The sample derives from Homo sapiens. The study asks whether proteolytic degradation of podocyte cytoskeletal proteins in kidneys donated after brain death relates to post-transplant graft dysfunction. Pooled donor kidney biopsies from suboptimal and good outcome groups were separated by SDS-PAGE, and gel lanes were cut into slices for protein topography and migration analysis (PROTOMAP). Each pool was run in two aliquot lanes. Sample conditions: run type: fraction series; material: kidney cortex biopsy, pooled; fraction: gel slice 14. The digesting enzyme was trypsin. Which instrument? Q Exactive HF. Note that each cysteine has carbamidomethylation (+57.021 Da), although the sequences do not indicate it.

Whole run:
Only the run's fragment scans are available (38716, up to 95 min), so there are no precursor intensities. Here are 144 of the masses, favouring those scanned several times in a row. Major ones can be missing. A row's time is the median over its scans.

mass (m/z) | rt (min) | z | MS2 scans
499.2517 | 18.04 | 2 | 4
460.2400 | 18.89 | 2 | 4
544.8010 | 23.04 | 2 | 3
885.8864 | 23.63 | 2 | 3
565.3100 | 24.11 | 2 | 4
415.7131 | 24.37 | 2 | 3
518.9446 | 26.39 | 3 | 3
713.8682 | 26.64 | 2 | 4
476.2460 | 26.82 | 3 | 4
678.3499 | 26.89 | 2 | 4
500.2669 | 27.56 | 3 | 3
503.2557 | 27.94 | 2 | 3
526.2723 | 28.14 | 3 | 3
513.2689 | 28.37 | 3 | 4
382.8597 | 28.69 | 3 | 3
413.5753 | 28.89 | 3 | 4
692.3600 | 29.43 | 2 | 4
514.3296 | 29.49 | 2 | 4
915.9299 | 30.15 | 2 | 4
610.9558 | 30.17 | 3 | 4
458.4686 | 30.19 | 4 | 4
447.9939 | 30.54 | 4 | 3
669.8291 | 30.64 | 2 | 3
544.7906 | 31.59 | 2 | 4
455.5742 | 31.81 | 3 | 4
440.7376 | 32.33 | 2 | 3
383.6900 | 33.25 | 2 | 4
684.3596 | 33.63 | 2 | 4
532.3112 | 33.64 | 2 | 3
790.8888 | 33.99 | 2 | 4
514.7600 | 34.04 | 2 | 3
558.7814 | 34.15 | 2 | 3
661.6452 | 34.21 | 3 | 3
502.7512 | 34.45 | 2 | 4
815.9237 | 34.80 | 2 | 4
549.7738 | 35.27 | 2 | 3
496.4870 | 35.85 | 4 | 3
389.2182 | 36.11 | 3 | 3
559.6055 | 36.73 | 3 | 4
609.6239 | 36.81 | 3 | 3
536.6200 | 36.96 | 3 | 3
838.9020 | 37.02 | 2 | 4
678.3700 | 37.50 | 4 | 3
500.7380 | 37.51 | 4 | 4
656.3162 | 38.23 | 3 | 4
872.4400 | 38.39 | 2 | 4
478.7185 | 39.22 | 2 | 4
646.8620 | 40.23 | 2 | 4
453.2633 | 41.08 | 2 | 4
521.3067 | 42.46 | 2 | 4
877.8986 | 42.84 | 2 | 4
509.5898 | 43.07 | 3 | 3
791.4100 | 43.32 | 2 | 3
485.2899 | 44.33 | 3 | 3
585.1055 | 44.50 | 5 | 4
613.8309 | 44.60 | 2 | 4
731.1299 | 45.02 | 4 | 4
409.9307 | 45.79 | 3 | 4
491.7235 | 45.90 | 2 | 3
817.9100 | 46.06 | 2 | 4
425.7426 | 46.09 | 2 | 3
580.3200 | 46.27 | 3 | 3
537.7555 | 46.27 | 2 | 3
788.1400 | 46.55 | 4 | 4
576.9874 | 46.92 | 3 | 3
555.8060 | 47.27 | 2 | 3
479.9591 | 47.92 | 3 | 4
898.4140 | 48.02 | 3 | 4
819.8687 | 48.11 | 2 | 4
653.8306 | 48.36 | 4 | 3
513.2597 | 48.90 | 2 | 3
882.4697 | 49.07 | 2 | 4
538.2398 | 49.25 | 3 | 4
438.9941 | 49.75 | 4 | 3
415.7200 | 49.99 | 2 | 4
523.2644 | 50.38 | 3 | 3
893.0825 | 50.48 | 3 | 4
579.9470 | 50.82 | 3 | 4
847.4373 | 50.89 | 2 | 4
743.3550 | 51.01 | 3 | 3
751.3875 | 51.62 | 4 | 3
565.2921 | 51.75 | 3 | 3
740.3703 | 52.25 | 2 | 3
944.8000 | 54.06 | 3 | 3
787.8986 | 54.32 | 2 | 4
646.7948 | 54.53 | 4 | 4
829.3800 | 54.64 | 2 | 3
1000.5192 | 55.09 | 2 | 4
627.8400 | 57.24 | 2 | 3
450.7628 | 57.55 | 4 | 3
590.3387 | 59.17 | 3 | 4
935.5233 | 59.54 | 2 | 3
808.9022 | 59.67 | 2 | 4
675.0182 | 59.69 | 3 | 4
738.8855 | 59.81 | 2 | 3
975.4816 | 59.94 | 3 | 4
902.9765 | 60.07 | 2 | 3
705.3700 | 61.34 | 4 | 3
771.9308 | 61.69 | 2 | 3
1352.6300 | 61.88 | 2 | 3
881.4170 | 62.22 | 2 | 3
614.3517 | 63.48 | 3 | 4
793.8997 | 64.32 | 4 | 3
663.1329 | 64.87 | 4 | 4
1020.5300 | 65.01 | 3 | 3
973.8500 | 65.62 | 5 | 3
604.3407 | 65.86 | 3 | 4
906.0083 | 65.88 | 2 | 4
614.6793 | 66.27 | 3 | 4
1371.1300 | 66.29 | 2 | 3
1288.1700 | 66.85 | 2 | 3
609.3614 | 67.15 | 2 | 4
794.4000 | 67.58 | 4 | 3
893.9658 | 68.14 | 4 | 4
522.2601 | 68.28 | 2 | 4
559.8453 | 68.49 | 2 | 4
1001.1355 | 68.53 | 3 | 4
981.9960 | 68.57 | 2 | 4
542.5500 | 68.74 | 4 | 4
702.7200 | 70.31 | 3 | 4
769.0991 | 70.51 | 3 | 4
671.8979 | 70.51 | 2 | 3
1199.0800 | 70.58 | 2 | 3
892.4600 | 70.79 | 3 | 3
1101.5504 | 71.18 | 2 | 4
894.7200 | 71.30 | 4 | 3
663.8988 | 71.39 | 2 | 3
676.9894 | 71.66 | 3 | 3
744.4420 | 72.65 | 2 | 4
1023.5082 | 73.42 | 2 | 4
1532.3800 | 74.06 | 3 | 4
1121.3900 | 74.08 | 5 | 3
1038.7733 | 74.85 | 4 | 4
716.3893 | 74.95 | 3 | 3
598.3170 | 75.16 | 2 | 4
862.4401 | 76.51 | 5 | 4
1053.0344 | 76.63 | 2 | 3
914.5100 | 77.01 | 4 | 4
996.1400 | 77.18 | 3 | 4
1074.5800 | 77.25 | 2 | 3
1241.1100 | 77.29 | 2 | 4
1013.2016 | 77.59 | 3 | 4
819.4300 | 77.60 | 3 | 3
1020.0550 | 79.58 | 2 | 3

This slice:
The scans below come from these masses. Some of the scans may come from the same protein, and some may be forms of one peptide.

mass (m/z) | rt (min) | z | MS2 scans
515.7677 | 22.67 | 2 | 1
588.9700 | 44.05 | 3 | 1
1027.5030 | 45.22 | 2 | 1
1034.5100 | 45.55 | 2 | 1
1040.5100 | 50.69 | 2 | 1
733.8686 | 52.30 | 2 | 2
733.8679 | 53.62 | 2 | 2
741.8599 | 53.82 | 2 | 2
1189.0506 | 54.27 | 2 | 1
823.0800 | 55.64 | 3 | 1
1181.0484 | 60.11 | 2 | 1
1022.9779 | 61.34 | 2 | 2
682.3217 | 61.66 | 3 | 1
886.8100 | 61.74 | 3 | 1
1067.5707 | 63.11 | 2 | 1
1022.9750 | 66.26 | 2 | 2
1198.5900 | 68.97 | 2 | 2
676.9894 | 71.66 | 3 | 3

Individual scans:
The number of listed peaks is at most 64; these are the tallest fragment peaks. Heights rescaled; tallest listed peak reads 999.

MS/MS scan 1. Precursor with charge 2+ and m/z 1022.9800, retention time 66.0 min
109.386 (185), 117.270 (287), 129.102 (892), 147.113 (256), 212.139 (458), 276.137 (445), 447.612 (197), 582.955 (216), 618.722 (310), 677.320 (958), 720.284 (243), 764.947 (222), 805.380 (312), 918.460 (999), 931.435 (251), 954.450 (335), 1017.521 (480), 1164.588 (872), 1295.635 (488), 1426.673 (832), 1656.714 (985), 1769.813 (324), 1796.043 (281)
Assignments:
mz,ion
677.320,y5
805.380,y6 +Q
918.460,y7 +L
1017.521,y8 +V
1164.588,y9 +F
1295.635,y10 +M
1426.673,y11 +M
1656.714,y13 +DD
1769.813,y14 +I
276.137,b2 +M[Oxidation]K
212.139,b2-CH4SO
Assignment: M[Oxidation]KIDDMMFVLQGQWMR 0.99
Source protein: Cytochrome b-c1 complex subunit 1, mitochondrial (UQCRC1, P31930)

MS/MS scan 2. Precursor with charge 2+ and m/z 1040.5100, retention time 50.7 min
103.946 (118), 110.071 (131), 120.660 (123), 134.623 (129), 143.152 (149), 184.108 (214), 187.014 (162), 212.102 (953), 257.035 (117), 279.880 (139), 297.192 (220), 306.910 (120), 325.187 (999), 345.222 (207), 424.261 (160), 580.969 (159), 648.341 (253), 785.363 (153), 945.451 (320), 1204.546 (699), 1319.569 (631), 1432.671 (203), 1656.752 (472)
Assignments:
mz,ion
345.222,y3 +IGR
945.451,y8
1204.546,y11 +GTT
1319.569,y12 +D
1432.671,y13 +L
785.363,y14++ +H
1656.752,y15 +S
212.102,b2 +[Delta:H(2)C(2)]-NA
325.187,b3 +L
424.261,b4 +V
648.341,b6 +SH
184.108,a2
297.192,a3
110.071,imm H
Assignment: [Delta:H(2)C(2)]-NALVSHLDGTTPVCEDIGR 0.80 / another sequence or form 0.20
Source protein: Cytochrome b-c1 complex subunit 1, mitochondrial (UQCRC1, P31930), if the peptide is right

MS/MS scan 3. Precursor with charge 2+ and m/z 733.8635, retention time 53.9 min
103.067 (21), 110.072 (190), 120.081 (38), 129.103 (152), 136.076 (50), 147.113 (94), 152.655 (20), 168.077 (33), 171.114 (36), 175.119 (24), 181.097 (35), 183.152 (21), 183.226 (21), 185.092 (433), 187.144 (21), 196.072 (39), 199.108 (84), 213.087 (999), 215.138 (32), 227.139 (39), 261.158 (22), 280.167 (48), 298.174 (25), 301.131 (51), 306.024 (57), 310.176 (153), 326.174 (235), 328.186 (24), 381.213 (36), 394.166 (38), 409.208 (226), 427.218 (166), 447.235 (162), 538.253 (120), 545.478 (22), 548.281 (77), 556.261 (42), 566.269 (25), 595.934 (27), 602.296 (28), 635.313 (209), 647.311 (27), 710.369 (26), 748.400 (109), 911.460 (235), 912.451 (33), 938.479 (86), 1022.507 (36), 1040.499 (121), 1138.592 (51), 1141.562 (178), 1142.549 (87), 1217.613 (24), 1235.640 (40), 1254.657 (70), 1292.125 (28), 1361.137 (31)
Assignments:
mz,ion
147.113,y1 +K
310.176,y2 +Y
447.235,y3 +H
548.281,y4 +T
635.313,y5 +S
748.400,y6 +L
911.460,y7 +Y
1040.499,y8 +E
1141.562,y9 +T
213.087,b2 +[Delta:H(2)C(2)]-AD
326.174,b3 +L
427.218,b4 +T
556.261,b5 +E
129.103,y1-H2O
409.208,b4-H2O
538.253,b5-H2O
185.092,a2
298.174,a3
187.144,int LT-CO
215.138,int LT
301.131,int HY
110.072,imm H
136.076,imm Y
Assignment: [Delta:H(2)C(2)]-ADLTEYLSTHYK 0.90
Source protein: Cytochrome b-c1 complex subunit 1, mitochondrial (UQCRC1, P31930)

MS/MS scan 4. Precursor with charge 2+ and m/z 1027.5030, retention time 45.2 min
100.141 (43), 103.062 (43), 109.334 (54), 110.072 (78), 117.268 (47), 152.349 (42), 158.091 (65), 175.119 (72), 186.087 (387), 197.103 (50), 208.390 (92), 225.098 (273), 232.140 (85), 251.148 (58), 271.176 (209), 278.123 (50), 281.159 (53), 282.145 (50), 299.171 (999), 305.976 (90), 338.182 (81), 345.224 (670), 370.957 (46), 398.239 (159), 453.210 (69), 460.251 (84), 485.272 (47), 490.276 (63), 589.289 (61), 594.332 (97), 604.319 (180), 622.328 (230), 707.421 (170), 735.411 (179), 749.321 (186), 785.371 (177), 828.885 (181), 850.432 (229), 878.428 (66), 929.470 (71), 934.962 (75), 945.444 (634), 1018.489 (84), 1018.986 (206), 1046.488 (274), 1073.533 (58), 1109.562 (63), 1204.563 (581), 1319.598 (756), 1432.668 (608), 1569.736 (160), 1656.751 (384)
Assignments:
mz,ion
175.119,y1 +R
232.140,y2 +G
345.224,y3 +I
460.251,y4 +D
589.289,y5 +E
749.321,y6 +C
945.444,y8 +PV
1046.488,y9 +T
1204.563,y11 +GT
1319.598,y12 +D
1432.668,y13 +L
1569.736,y14 +H
785.371,y14++
1656.751,y15 +S
828.885,y15++
878.428,y16++ +V
934.962,y17++ +L
186.087,b2 +NA
299.171,b3 +L
398.239,b4 +V
485.272,b5 +S
622.328,b6 +H
735.411,b7 +L
850.432,b8 +D
1109.562,b11 +GTT
281.159,b3-H2O
282.145,b3-NH3
604.319,b6-H2O
158.091,a2
271.176,a3
594.332,a6
707.421,a7
1018.489,prec-H2O++
1018.986,prec-NH3++
197.103,int SH-CO
225.098,int SH
251.148,int HL
338.182,int SHL
453.210,int SHLD
110.072,imm H
Assignment: NALVSHLDGTTPVCEDIGR 0.99
Source protein: Cytochrome b-c1 complex subunit 1, mitochondrial (UQCRC1, P31930)

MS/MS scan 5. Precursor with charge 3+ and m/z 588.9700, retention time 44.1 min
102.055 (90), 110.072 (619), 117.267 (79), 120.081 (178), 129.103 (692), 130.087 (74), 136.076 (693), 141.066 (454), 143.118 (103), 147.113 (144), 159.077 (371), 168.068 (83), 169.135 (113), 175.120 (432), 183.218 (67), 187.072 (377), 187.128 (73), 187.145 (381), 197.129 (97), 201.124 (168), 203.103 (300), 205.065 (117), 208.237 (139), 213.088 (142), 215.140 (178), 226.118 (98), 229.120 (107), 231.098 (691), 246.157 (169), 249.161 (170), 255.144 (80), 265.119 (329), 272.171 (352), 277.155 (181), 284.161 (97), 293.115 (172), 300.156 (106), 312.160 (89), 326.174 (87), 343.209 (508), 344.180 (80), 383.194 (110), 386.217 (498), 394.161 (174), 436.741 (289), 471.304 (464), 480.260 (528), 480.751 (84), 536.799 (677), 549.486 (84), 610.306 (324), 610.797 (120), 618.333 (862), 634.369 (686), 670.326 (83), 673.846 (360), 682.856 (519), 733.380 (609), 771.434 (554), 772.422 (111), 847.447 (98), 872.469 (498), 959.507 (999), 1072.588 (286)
Assignments:
mz,ion
175.120,y1 +R
272.171,y2 +P
343.209,y3 +A
471.304,y4 +K
634.369,y5 +Y
771.434,y6 +H
386.217,y6++
872.469,y7 +T
436.741,y7++
959.507,y8 +S
480.260,y8++
1072.588,y9 +L
536.799,y9++
618.333,y10++ +Y
682.856,y11++ +E
733.380,y12++ +T
187.072,b2 +AD
300.156,b3 +L
255.144,y2-NH3
673.846,y11-H2O++
383.194,b4-H2O
159.077,a2
187.145,int LT-CO
197.129,int LT-H2O
201.124,int LS
203.103,int TE-CO
213.088,int TE-H2O
215.140,int LT
229.120,int DL
231.098,int TE
249.161,int YL-CO
265.119,int EY-CO
277.155,int YL
293.115,int EY
326.174,int LTE-H2O
344.180,int LTE
394.161,int TEY
102.055,imm E
110.072,imm H
136.076,imm Y
Assignment: ADLTEYLSTHYKAPR 0.99
Source protein: Cytochrome b-c1 complex subunit 1, mitochondrial (UQCRC1, P31930)

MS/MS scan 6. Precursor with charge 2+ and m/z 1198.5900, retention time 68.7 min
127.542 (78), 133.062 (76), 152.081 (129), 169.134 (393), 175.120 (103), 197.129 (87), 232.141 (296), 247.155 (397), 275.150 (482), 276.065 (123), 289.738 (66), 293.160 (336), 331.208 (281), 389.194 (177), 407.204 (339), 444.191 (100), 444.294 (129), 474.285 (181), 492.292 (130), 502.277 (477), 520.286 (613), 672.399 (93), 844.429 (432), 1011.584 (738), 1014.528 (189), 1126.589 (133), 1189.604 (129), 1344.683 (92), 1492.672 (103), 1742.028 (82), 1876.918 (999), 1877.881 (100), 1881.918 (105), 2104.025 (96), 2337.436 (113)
Assignments:
mz,ion
175.120,y1 +R
844.429,y7
1014.528,y9 +AV
1876.918,y16
2104.025,y19 +GGI
293.160,b2 +[Acetyl]-HL
407.204,b4 +GG
520.286,b5 +I
275.150,b2-H2O
389.194,b4-H2O
502.277,b5-H2O
152.081,a1
492.292,a5
1189.604,prec-H2O++
169.134,int VP-CO
197.129,int VP
Assignment: [Acetyl]-HLGGIPWTYAEDAVPTLTPCR 0.40 / another sequence or form 0.60
Source protein: Cytochrome b-c1 complex subunit 1, mitochondrial (UQCRC1, P31930), if the peptide is right

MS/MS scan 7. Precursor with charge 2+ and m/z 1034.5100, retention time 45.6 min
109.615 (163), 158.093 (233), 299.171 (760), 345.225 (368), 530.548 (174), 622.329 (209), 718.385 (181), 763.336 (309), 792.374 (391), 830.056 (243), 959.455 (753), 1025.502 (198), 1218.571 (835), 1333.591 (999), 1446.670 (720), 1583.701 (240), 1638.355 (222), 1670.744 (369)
Assignments:
mz,ion
345.225,y3 +IGR
763.336,y6 +CE[Methyl]D
959.455,y8 +PV
1218.571,y11 +GTT
1333.591,y12 +D
1446.670,y13 +L
792.374,y14++ +H
1670.744,y15 +S
299.171,b3 +NAL
622.329,b6 +VSH
718.385,b7-NH3
158.093,a2
1025.502,prec-H2O++
Assignment: NALVSHLDGTTPVCE[Methyl]DIGR 0.20 / NALVSHLDGTTPVCED[Methyl]IGR 0.15 / another sequence or form 0.65
Source protein: Cytochrome b-c1 complex subunit 1, mitochondrial (UQCRC1, P31930), if the peptide is right

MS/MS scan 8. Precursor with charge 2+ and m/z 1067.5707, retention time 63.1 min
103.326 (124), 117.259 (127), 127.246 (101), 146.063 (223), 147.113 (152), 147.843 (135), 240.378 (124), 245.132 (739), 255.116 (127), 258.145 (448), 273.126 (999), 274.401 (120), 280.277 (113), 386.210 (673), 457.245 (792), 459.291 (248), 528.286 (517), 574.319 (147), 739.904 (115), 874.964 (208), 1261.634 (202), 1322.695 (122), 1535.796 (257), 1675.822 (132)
Assignments:
mz,ion
147.113,y1 +K
459.291,y4 +LAQ
574.319,y5 +D
1322.695,y11
739.904,y13++ +GV
1535.796,y14 +G
874.964,y17++ +AAA
273.126,b2 +[Delta:H(2)C(2)]-M[Oxidation]V
386.210,b3 +L
457.245,b4 +A
528.286,b5 +A
1675.822,b16
258.145,y2-NH3
255.116,b2-H2O
146.063,a1
245.132,a2
Assignment: [Delta:H(2)C(2)]-M[Oxidation]VLAAAGGVEHQQLLDLAQK 0.90
Source protein: Cytochrome b-c1 complex subunit 1, mitochondrial (UQCRC1, P31930)

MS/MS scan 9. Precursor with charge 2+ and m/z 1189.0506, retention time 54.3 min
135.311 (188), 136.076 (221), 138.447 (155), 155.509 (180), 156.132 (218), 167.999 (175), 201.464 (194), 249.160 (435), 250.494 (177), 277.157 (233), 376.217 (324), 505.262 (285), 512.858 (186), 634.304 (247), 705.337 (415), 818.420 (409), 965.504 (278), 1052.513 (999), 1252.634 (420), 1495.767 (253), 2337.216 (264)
Assignments:
mz,ion
376.217,y4
505.262,y5 +E
634.304,y6 +E
705.337,y7 +A
818.420,y8 +L
965.504,y9 +F
1052.513,y10 +S
1252.634,y12 +SI
277.157,b2 +YI
249.160,a2
136.076,imm Y
Assignment: YIGTEGGGM[Oxidation]DQSISFLAEEGTAK 0.90
Source protein: N-acetylgalactosamine kinase (GALK2, Q01415)

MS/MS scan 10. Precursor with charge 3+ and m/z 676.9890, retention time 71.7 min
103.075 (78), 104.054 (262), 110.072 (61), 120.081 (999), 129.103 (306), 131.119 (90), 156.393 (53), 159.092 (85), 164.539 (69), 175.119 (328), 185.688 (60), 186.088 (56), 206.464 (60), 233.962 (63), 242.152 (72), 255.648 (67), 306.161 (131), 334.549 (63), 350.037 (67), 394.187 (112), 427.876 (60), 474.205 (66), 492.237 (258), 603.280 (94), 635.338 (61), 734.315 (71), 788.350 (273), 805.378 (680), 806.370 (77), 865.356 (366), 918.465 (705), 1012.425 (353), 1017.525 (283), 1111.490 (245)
Compared with scan 1, this peptide measures about 16.00 Da lighter. The peaks in common include scan 1's y6, y7 and y8.
Assignments:
mz,ion
175.119,y1 +R
306.161,y2 +M
492.237,y3 +W
805.378,y6 +QGQ
918.465,y7 +L
1017.525,y8 +V
603.280,b5
734.315,b6 +M
865.356,b7 +M
1012.425,b8 +F
1111.490,b9 +V
788.350,y6-NH3
186.088,int QG
104.054,imm M
120.081,imm F
159.092,imm W
Assignment: MKIDDMMFVLQGQWMR 0.99
Source protein: Cytochrome b-c1 complex subunit 1, mitochondrial (UQCRC1, P31930)

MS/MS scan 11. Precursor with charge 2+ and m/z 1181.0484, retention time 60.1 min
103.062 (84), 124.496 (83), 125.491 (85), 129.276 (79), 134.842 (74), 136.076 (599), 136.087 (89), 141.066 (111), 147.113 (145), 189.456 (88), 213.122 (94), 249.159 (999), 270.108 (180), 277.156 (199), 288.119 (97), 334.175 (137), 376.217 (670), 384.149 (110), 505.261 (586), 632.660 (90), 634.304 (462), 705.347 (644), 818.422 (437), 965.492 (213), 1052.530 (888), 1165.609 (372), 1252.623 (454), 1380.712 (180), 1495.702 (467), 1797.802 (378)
Against scan 9, this peptide measures about 16.00 Da lighter. Shared peaks include scan 9's y4, y5, y6, y7, y8, y9, y10 and y12.
Assignments:
mz,ion
147.113,y1 +K
376.217,y4 +GTA
505.261,y5 +E
634.304,y6 +E
705.347,y7 +A
818.422,y8 +L
965.492,y9 +F
1052.530,y10 +S
1165.609,y11 +I
1252.623,y12 +S
1380.712,y13 +Q
1495.702,y14 +D
1797.802,y18
277.156,b2 +YI
334.175,b3 +G
249.159,a2
270.108,int GTE-H2O
288.119,int GTE
136.076,imm Y
Assignment: YIGTEGGGMDQSISFLAEEGTAK 0.99
Source protein: N-acetylgalactosamine kinase (GALK2, Q01415)

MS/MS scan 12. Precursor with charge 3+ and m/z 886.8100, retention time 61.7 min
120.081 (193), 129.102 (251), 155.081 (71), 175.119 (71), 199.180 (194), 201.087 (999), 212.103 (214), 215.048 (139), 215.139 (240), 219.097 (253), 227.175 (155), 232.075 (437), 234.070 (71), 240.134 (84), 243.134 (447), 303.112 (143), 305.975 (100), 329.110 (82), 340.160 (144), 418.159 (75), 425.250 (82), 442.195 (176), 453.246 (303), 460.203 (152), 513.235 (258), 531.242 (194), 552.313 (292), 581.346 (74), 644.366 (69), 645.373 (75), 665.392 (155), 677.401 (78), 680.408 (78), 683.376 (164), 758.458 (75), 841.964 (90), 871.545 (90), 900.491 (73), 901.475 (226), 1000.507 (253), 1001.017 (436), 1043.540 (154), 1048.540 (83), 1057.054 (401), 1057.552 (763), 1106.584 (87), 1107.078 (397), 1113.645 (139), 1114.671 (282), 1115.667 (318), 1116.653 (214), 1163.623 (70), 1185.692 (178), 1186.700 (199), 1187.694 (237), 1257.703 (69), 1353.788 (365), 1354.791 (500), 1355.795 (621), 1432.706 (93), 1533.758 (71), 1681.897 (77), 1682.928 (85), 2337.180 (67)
Assignments:
mz,ion
219.097,y2 +EA
460.203,b5
531.242,b6 +A
1432.706,b14
1533.758,b15 +T
1001.017,b21++
1057.552,b22++ +L
1107.078,b23++ +V
1163.623,b24++ +L
201.087,y2-H2O
329.110,b4-H2O
442.195,b5-H2O
513.235,b6-H2O
1048.540,b22-H2O++
212.103,int PGG
340.160,int PGGGA
453.246,int PGGGAL
120.081,imm F
Assignment: SDGSLAPEKQ[Deamidated]SLFATKPGGGALVLLEA via the M+1 peak 0.80 / SDGSLAPEKQSLFATKPGGGALVLLEA via the M+2 peak 0.05
Source protein: N-acetylgalactosamine kinase (GALK2, Q01415)

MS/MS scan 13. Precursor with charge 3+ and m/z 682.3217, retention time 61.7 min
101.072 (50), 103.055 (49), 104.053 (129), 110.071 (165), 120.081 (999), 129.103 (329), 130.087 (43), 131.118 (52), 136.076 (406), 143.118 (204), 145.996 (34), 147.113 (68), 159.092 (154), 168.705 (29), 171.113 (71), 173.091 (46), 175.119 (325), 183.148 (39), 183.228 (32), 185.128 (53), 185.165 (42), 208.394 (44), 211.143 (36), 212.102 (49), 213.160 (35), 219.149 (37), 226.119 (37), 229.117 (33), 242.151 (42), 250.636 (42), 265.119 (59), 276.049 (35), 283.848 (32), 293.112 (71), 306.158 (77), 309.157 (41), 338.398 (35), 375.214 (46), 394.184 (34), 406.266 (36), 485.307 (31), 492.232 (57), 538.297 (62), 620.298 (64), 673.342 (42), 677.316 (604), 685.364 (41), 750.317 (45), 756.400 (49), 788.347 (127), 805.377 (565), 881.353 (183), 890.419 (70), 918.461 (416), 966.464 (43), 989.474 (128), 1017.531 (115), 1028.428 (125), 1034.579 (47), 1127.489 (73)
The same neutral mass as scan 1, at another charge, but 4 min earlier. A modification may sit on another residue here, which would move the fragments between the two sites. The peaks in common include scan 1's y5, y6, y7 and y8.
Assignments:
mz,ion
175.119,y1 +R
306.158,y2 +M
492.232,y3 +W
620.298,y4 +Q
677.316,y5 +G
805.377,y6 +Q
918.461,y7 +L
1017.531,y8 +V
750.317,b6
881.353,b7 +M
1028.428,b8 +F
1127.489,b9 +V
788.347,y6-NH3
185.165,int VL-CO
213.160,int VL
229.117,int ID
242.151,int LQ
101.072,imm Q
104.053,imm M
120.081,imm F
159.092,imm W
Assignment: MKIDDM[Oxidation]MFVLQGQWMR 0.55 / M[Oxidation]KIDDMMFVLQGQWMR 0.40
Source protein: Cytochrome b-c1 complex subunit 1, mitochondrial (UQCRC1, P31930)

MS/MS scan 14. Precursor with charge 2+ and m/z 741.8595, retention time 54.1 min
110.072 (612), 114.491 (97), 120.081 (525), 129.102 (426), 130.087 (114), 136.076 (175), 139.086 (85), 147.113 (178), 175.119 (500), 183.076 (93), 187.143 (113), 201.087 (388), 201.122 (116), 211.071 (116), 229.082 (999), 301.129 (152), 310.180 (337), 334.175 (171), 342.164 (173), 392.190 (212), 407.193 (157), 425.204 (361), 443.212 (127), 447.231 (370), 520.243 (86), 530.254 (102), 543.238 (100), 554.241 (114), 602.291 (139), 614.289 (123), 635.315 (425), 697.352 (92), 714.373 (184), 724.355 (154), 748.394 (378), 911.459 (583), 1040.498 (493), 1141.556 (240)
Relative to scan 3, the neutral mass is about 15.99 Da heavier. The peaks in common include that scan's y1, y2, y3, y5, y6, y7, y8 and y9. Moved by the same mass: scan 3's b2 to 229.082, b3 to 342.164, b4 to 443.212.
Assignments:
mz,ion
147.113,y1 +K
310.180,y2 +Y
447.231,y3 +H
635.315,y5 +ST
748.394,y6 +L
911.459,y7 +Y
1040.498,y8 +E
1141.556,y9 +T
229.082,b2 +[Acetyl]-AD
342.164,b3 +L
443.212,b4 +T
129.102,y1-H2O
130.087,y1-NH3
211.071,b2-H2O
425.204,b4-H2O
554.241,b5-H2O
201.087,a2
201.122,int LS
301.129,int HY
110.072,imm H
136.076,imm Y
Assignment: [Acetyl]-ADLTEYLSTHYK 0.85 / another sequence or form 0.15
Source protein: Cytochrome b-c1 complex subunit 1, mitochondrial (UQCRC1, P31930)

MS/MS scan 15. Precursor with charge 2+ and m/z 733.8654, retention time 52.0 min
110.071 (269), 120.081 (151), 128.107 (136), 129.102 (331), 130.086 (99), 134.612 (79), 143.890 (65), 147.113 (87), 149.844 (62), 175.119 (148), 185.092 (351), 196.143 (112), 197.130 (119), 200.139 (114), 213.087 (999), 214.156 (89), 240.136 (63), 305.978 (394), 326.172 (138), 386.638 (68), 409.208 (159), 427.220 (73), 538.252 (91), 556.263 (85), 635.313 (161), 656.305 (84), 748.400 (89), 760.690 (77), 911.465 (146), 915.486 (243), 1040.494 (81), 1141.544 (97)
The same precursor as scan 3, but 2 min earlier. The peaks in common include that scan's b4, b5, y1, y5, y6, y7, y8 and y9.
Assignments:
mz,ion
147.113,y1 +K
635.313,y5
748.400,y6 +L
911.465,y7 +Y
1040.494,y8 +E
1141.544,y9 +T
213.087,b2 +[Delta:H(2)C(2)]-AD
326.172,b3 +L
427.220,b4 +T
556.263,b5 +E
129.102,y1-H2O
130.086,y1-NH3
409.208,b4-H2O
538.252,b5-H2O
185.092,a2
110.071,imm H
Assignment: [Delta:H(2)C(2)]-ADLTEYLSTHYK 0.85 / another sequence or form 0.15
Source protein: Cytochrome b-c1 complex subunit 1, mitochondrial (UQCRC1, P31930)

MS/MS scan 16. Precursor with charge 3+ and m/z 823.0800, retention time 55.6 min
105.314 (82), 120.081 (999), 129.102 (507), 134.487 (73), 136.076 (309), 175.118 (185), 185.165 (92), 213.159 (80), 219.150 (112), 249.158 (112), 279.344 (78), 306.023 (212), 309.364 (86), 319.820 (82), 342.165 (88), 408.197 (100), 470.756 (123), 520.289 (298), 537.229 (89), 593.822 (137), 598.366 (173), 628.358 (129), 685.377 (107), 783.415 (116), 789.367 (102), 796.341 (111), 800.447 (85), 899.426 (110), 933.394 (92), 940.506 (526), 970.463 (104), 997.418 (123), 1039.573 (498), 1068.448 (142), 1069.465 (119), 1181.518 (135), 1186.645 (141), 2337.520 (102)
Assignments:
mz,ion
408.197,y3 +M[Oxidation]NK
537.229,y4 +E
796.341,y6 +CV
997.418,y8 +NS
1068.448,y9 +A
1181.518,y10 +I
628.358,b6
940.506,b10
470.756,b10++
1039.573,b11 +V
520.289,b11++
1186.645,b12 +F
593.822,b12++
129.102,y1-H2O
185.165,int VI-CO
213.159,int VI
120.081,imm F
Assignment: ATDVKLPSGAVFVIANSCVEM[Oxidation]NK via the M+1 peak 0.90
Source protein: N-acetylgalactosamine kinase (GALK2, Q01415)

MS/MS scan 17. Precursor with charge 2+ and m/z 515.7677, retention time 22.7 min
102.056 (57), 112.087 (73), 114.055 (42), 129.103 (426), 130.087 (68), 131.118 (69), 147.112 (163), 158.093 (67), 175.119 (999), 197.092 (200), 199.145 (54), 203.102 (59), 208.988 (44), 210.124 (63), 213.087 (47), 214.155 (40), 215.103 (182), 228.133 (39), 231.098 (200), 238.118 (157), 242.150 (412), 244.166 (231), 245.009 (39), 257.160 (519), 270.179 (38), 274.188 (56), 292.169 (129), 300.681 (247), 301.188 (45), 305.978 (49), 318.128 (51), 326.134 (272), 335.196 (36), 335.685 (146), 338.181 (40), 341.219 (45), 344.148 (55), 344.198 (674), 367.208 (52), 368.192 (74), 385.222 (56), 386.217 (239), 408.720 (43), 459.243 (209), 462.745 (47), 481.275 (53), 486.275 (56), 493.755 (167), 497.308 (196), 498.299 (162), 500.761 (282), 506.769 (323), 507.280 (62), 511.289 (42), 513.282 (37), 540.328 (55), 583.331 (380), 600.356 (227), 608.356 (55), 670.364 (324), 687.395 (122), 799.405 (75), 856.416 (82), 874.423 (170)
Assignments:
mz,ion
175.119,y1 +R
600.356,y5
300.681,y5++
687.395,y6 +S
344.198,y6++
408.720,y7++ +E
459.243,y8++ +T
114.055,b1 +[Acetyl]-A
215.103,b2 +T
344.148,b3 +E
856.416,b8
158.093,y1-NH3
486.275,y4-NH3
583.331,y5-NH3
292.169,y5-NH3++
670.364,y6-NH3
335.196,y6-H2O++
335.685,y6-NH3++
799.405,y7-NH3
197.092,b2-H2O
326.134,b3-H2O
203.102,int TE-CO
213.087,int TE-H2O
231.098,int TE
318.128,int TES
102.056,imm E
112.087,imm R-NH3
Assignment: [Acetyl]-ATESPATRR 0.98
Source protein: N-acetylgalactosamine kinase (GALK2, Q01415)

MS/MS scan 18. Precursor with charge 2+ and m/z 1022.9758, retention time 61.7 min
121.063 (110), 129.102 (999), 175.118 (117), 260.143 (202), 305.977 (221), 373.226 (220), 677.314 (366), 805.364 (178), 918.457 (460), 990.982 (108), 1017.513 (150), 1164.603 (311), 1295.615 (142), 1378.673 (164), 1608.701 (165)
Same precursor as scan 1, but 4 min earlier. A modification may sit on another residue here, which would move the fragments between the two sites. The peaks in common include scan 1's y5, y6, y7, y8, y9 and y10.
Assignments:
mz,ion
175.118,y1 +R
677.314,y5
805.364,y6 +Q
918.457,y7 +L
1017.513,y8 +V
1164.603,y9 +F
1295.615,y10 +M
260.143,b2 +MK
373.226,b3 +I
1378.673,y11-CH4SO
Assignment: MKIDDM[Oxidation]MFVLQGQWMR 0.75 / MKIDDMM[Oxidation]FVLQGQWMR 0.20
Source protein: Cytochrome b-c1 complex subunit 1, mitochondrial (UQCRC1, P31930)

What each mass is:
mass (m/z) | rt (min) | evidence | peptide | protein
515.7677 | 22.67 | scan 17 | [Acetyl]-ATESPATRR | GALK2
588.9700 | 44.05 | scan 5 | ADLTEYLSTHYKAPR | UQCRC1
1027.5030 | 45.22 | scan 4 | NALVSHLDGTTPVCEDIGR | UQCRC1
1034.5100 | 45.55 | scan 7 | NALVSHLDGTTPVCE[Methyl]DIGR (only a guess) | UQCRC1, if the peptide is right
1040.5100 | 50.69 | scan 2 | [Delta:H(2)C(2)]-NALVSHLDGTTPVCEDIGR (uncertain) | UQCRC1, if the peptide is right
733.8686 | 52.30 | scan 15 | [Delta:H(2)C(2)]-ADLTEYLSTHYK | UQCRC1
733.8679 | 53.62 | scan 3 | [Delta:H(2)C(2)]-ADLTEYLSTHYK | UQCRC1
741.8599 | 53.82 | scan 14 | [Acetyl]-ADLTEYLSTHYK | UQCRC1
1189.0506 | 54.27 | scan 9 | YIGTEGGGM[Oxidation]DQSISFLAEEGTAK | GALK2
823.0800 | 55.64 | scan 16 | ATDVKLPSGAVFVIANSCVEM[Oxidation]NK via the M+1 peak | GALK2
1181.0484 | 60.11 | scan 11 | YIGTEGGGMDQSISFLAEEGTAK | GALK2
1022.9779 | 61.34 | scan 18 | MKIDDM[Oxidation]MFVLQGQWMR (site uncertain) | UQCRC1
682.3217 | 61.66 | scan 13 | MKIDDM[Oxidation]MFVLQGQWMR (site uncertain) | UQCRC1
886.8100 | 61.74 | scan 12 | SDGSLAPEKQ[Deamidated]SLFATKPGGGALVLLEA via the M+1 peak (uncertain) | GALK2
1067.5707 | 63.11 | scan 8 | [Delta:H(2)C(2)]-M[Oxidation]VLAAAGGVEHQQLLDLAQK | UQCRC1
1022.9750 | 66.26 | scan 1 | M[Oxidation]KIDDMMFVLQGQWMR | UQCRC1
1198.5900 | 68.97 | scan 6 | [Acetyl]-HLGGIPWTYAEDAVPTLTPCR (only a guess) | UQCRC1, if the peptide is right
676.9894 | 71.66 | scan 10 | MKIDDMMFVLQGQWMR | UQCRC1

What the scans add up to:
- Scans 1, 3, 4, 5, 8, 10, 13, 14, 15 and 18: 5 peptides of Cytochrome b-c1 complex subunit 1, mitochondrial (UQCRC1, P31930). These scans cover residues 214-248, 363-378 and 397-415 of its 480 residues. Scans 2, 6 and 7 may belong here too.
- Scans 9, 11, 12, 16 and 17: 4 peptides of N-acetylgalactosamine kinase (GALK2, Q01415). These scans cover residues 2-10, 181-203, 212-234 and 432-458 of its 458 residues.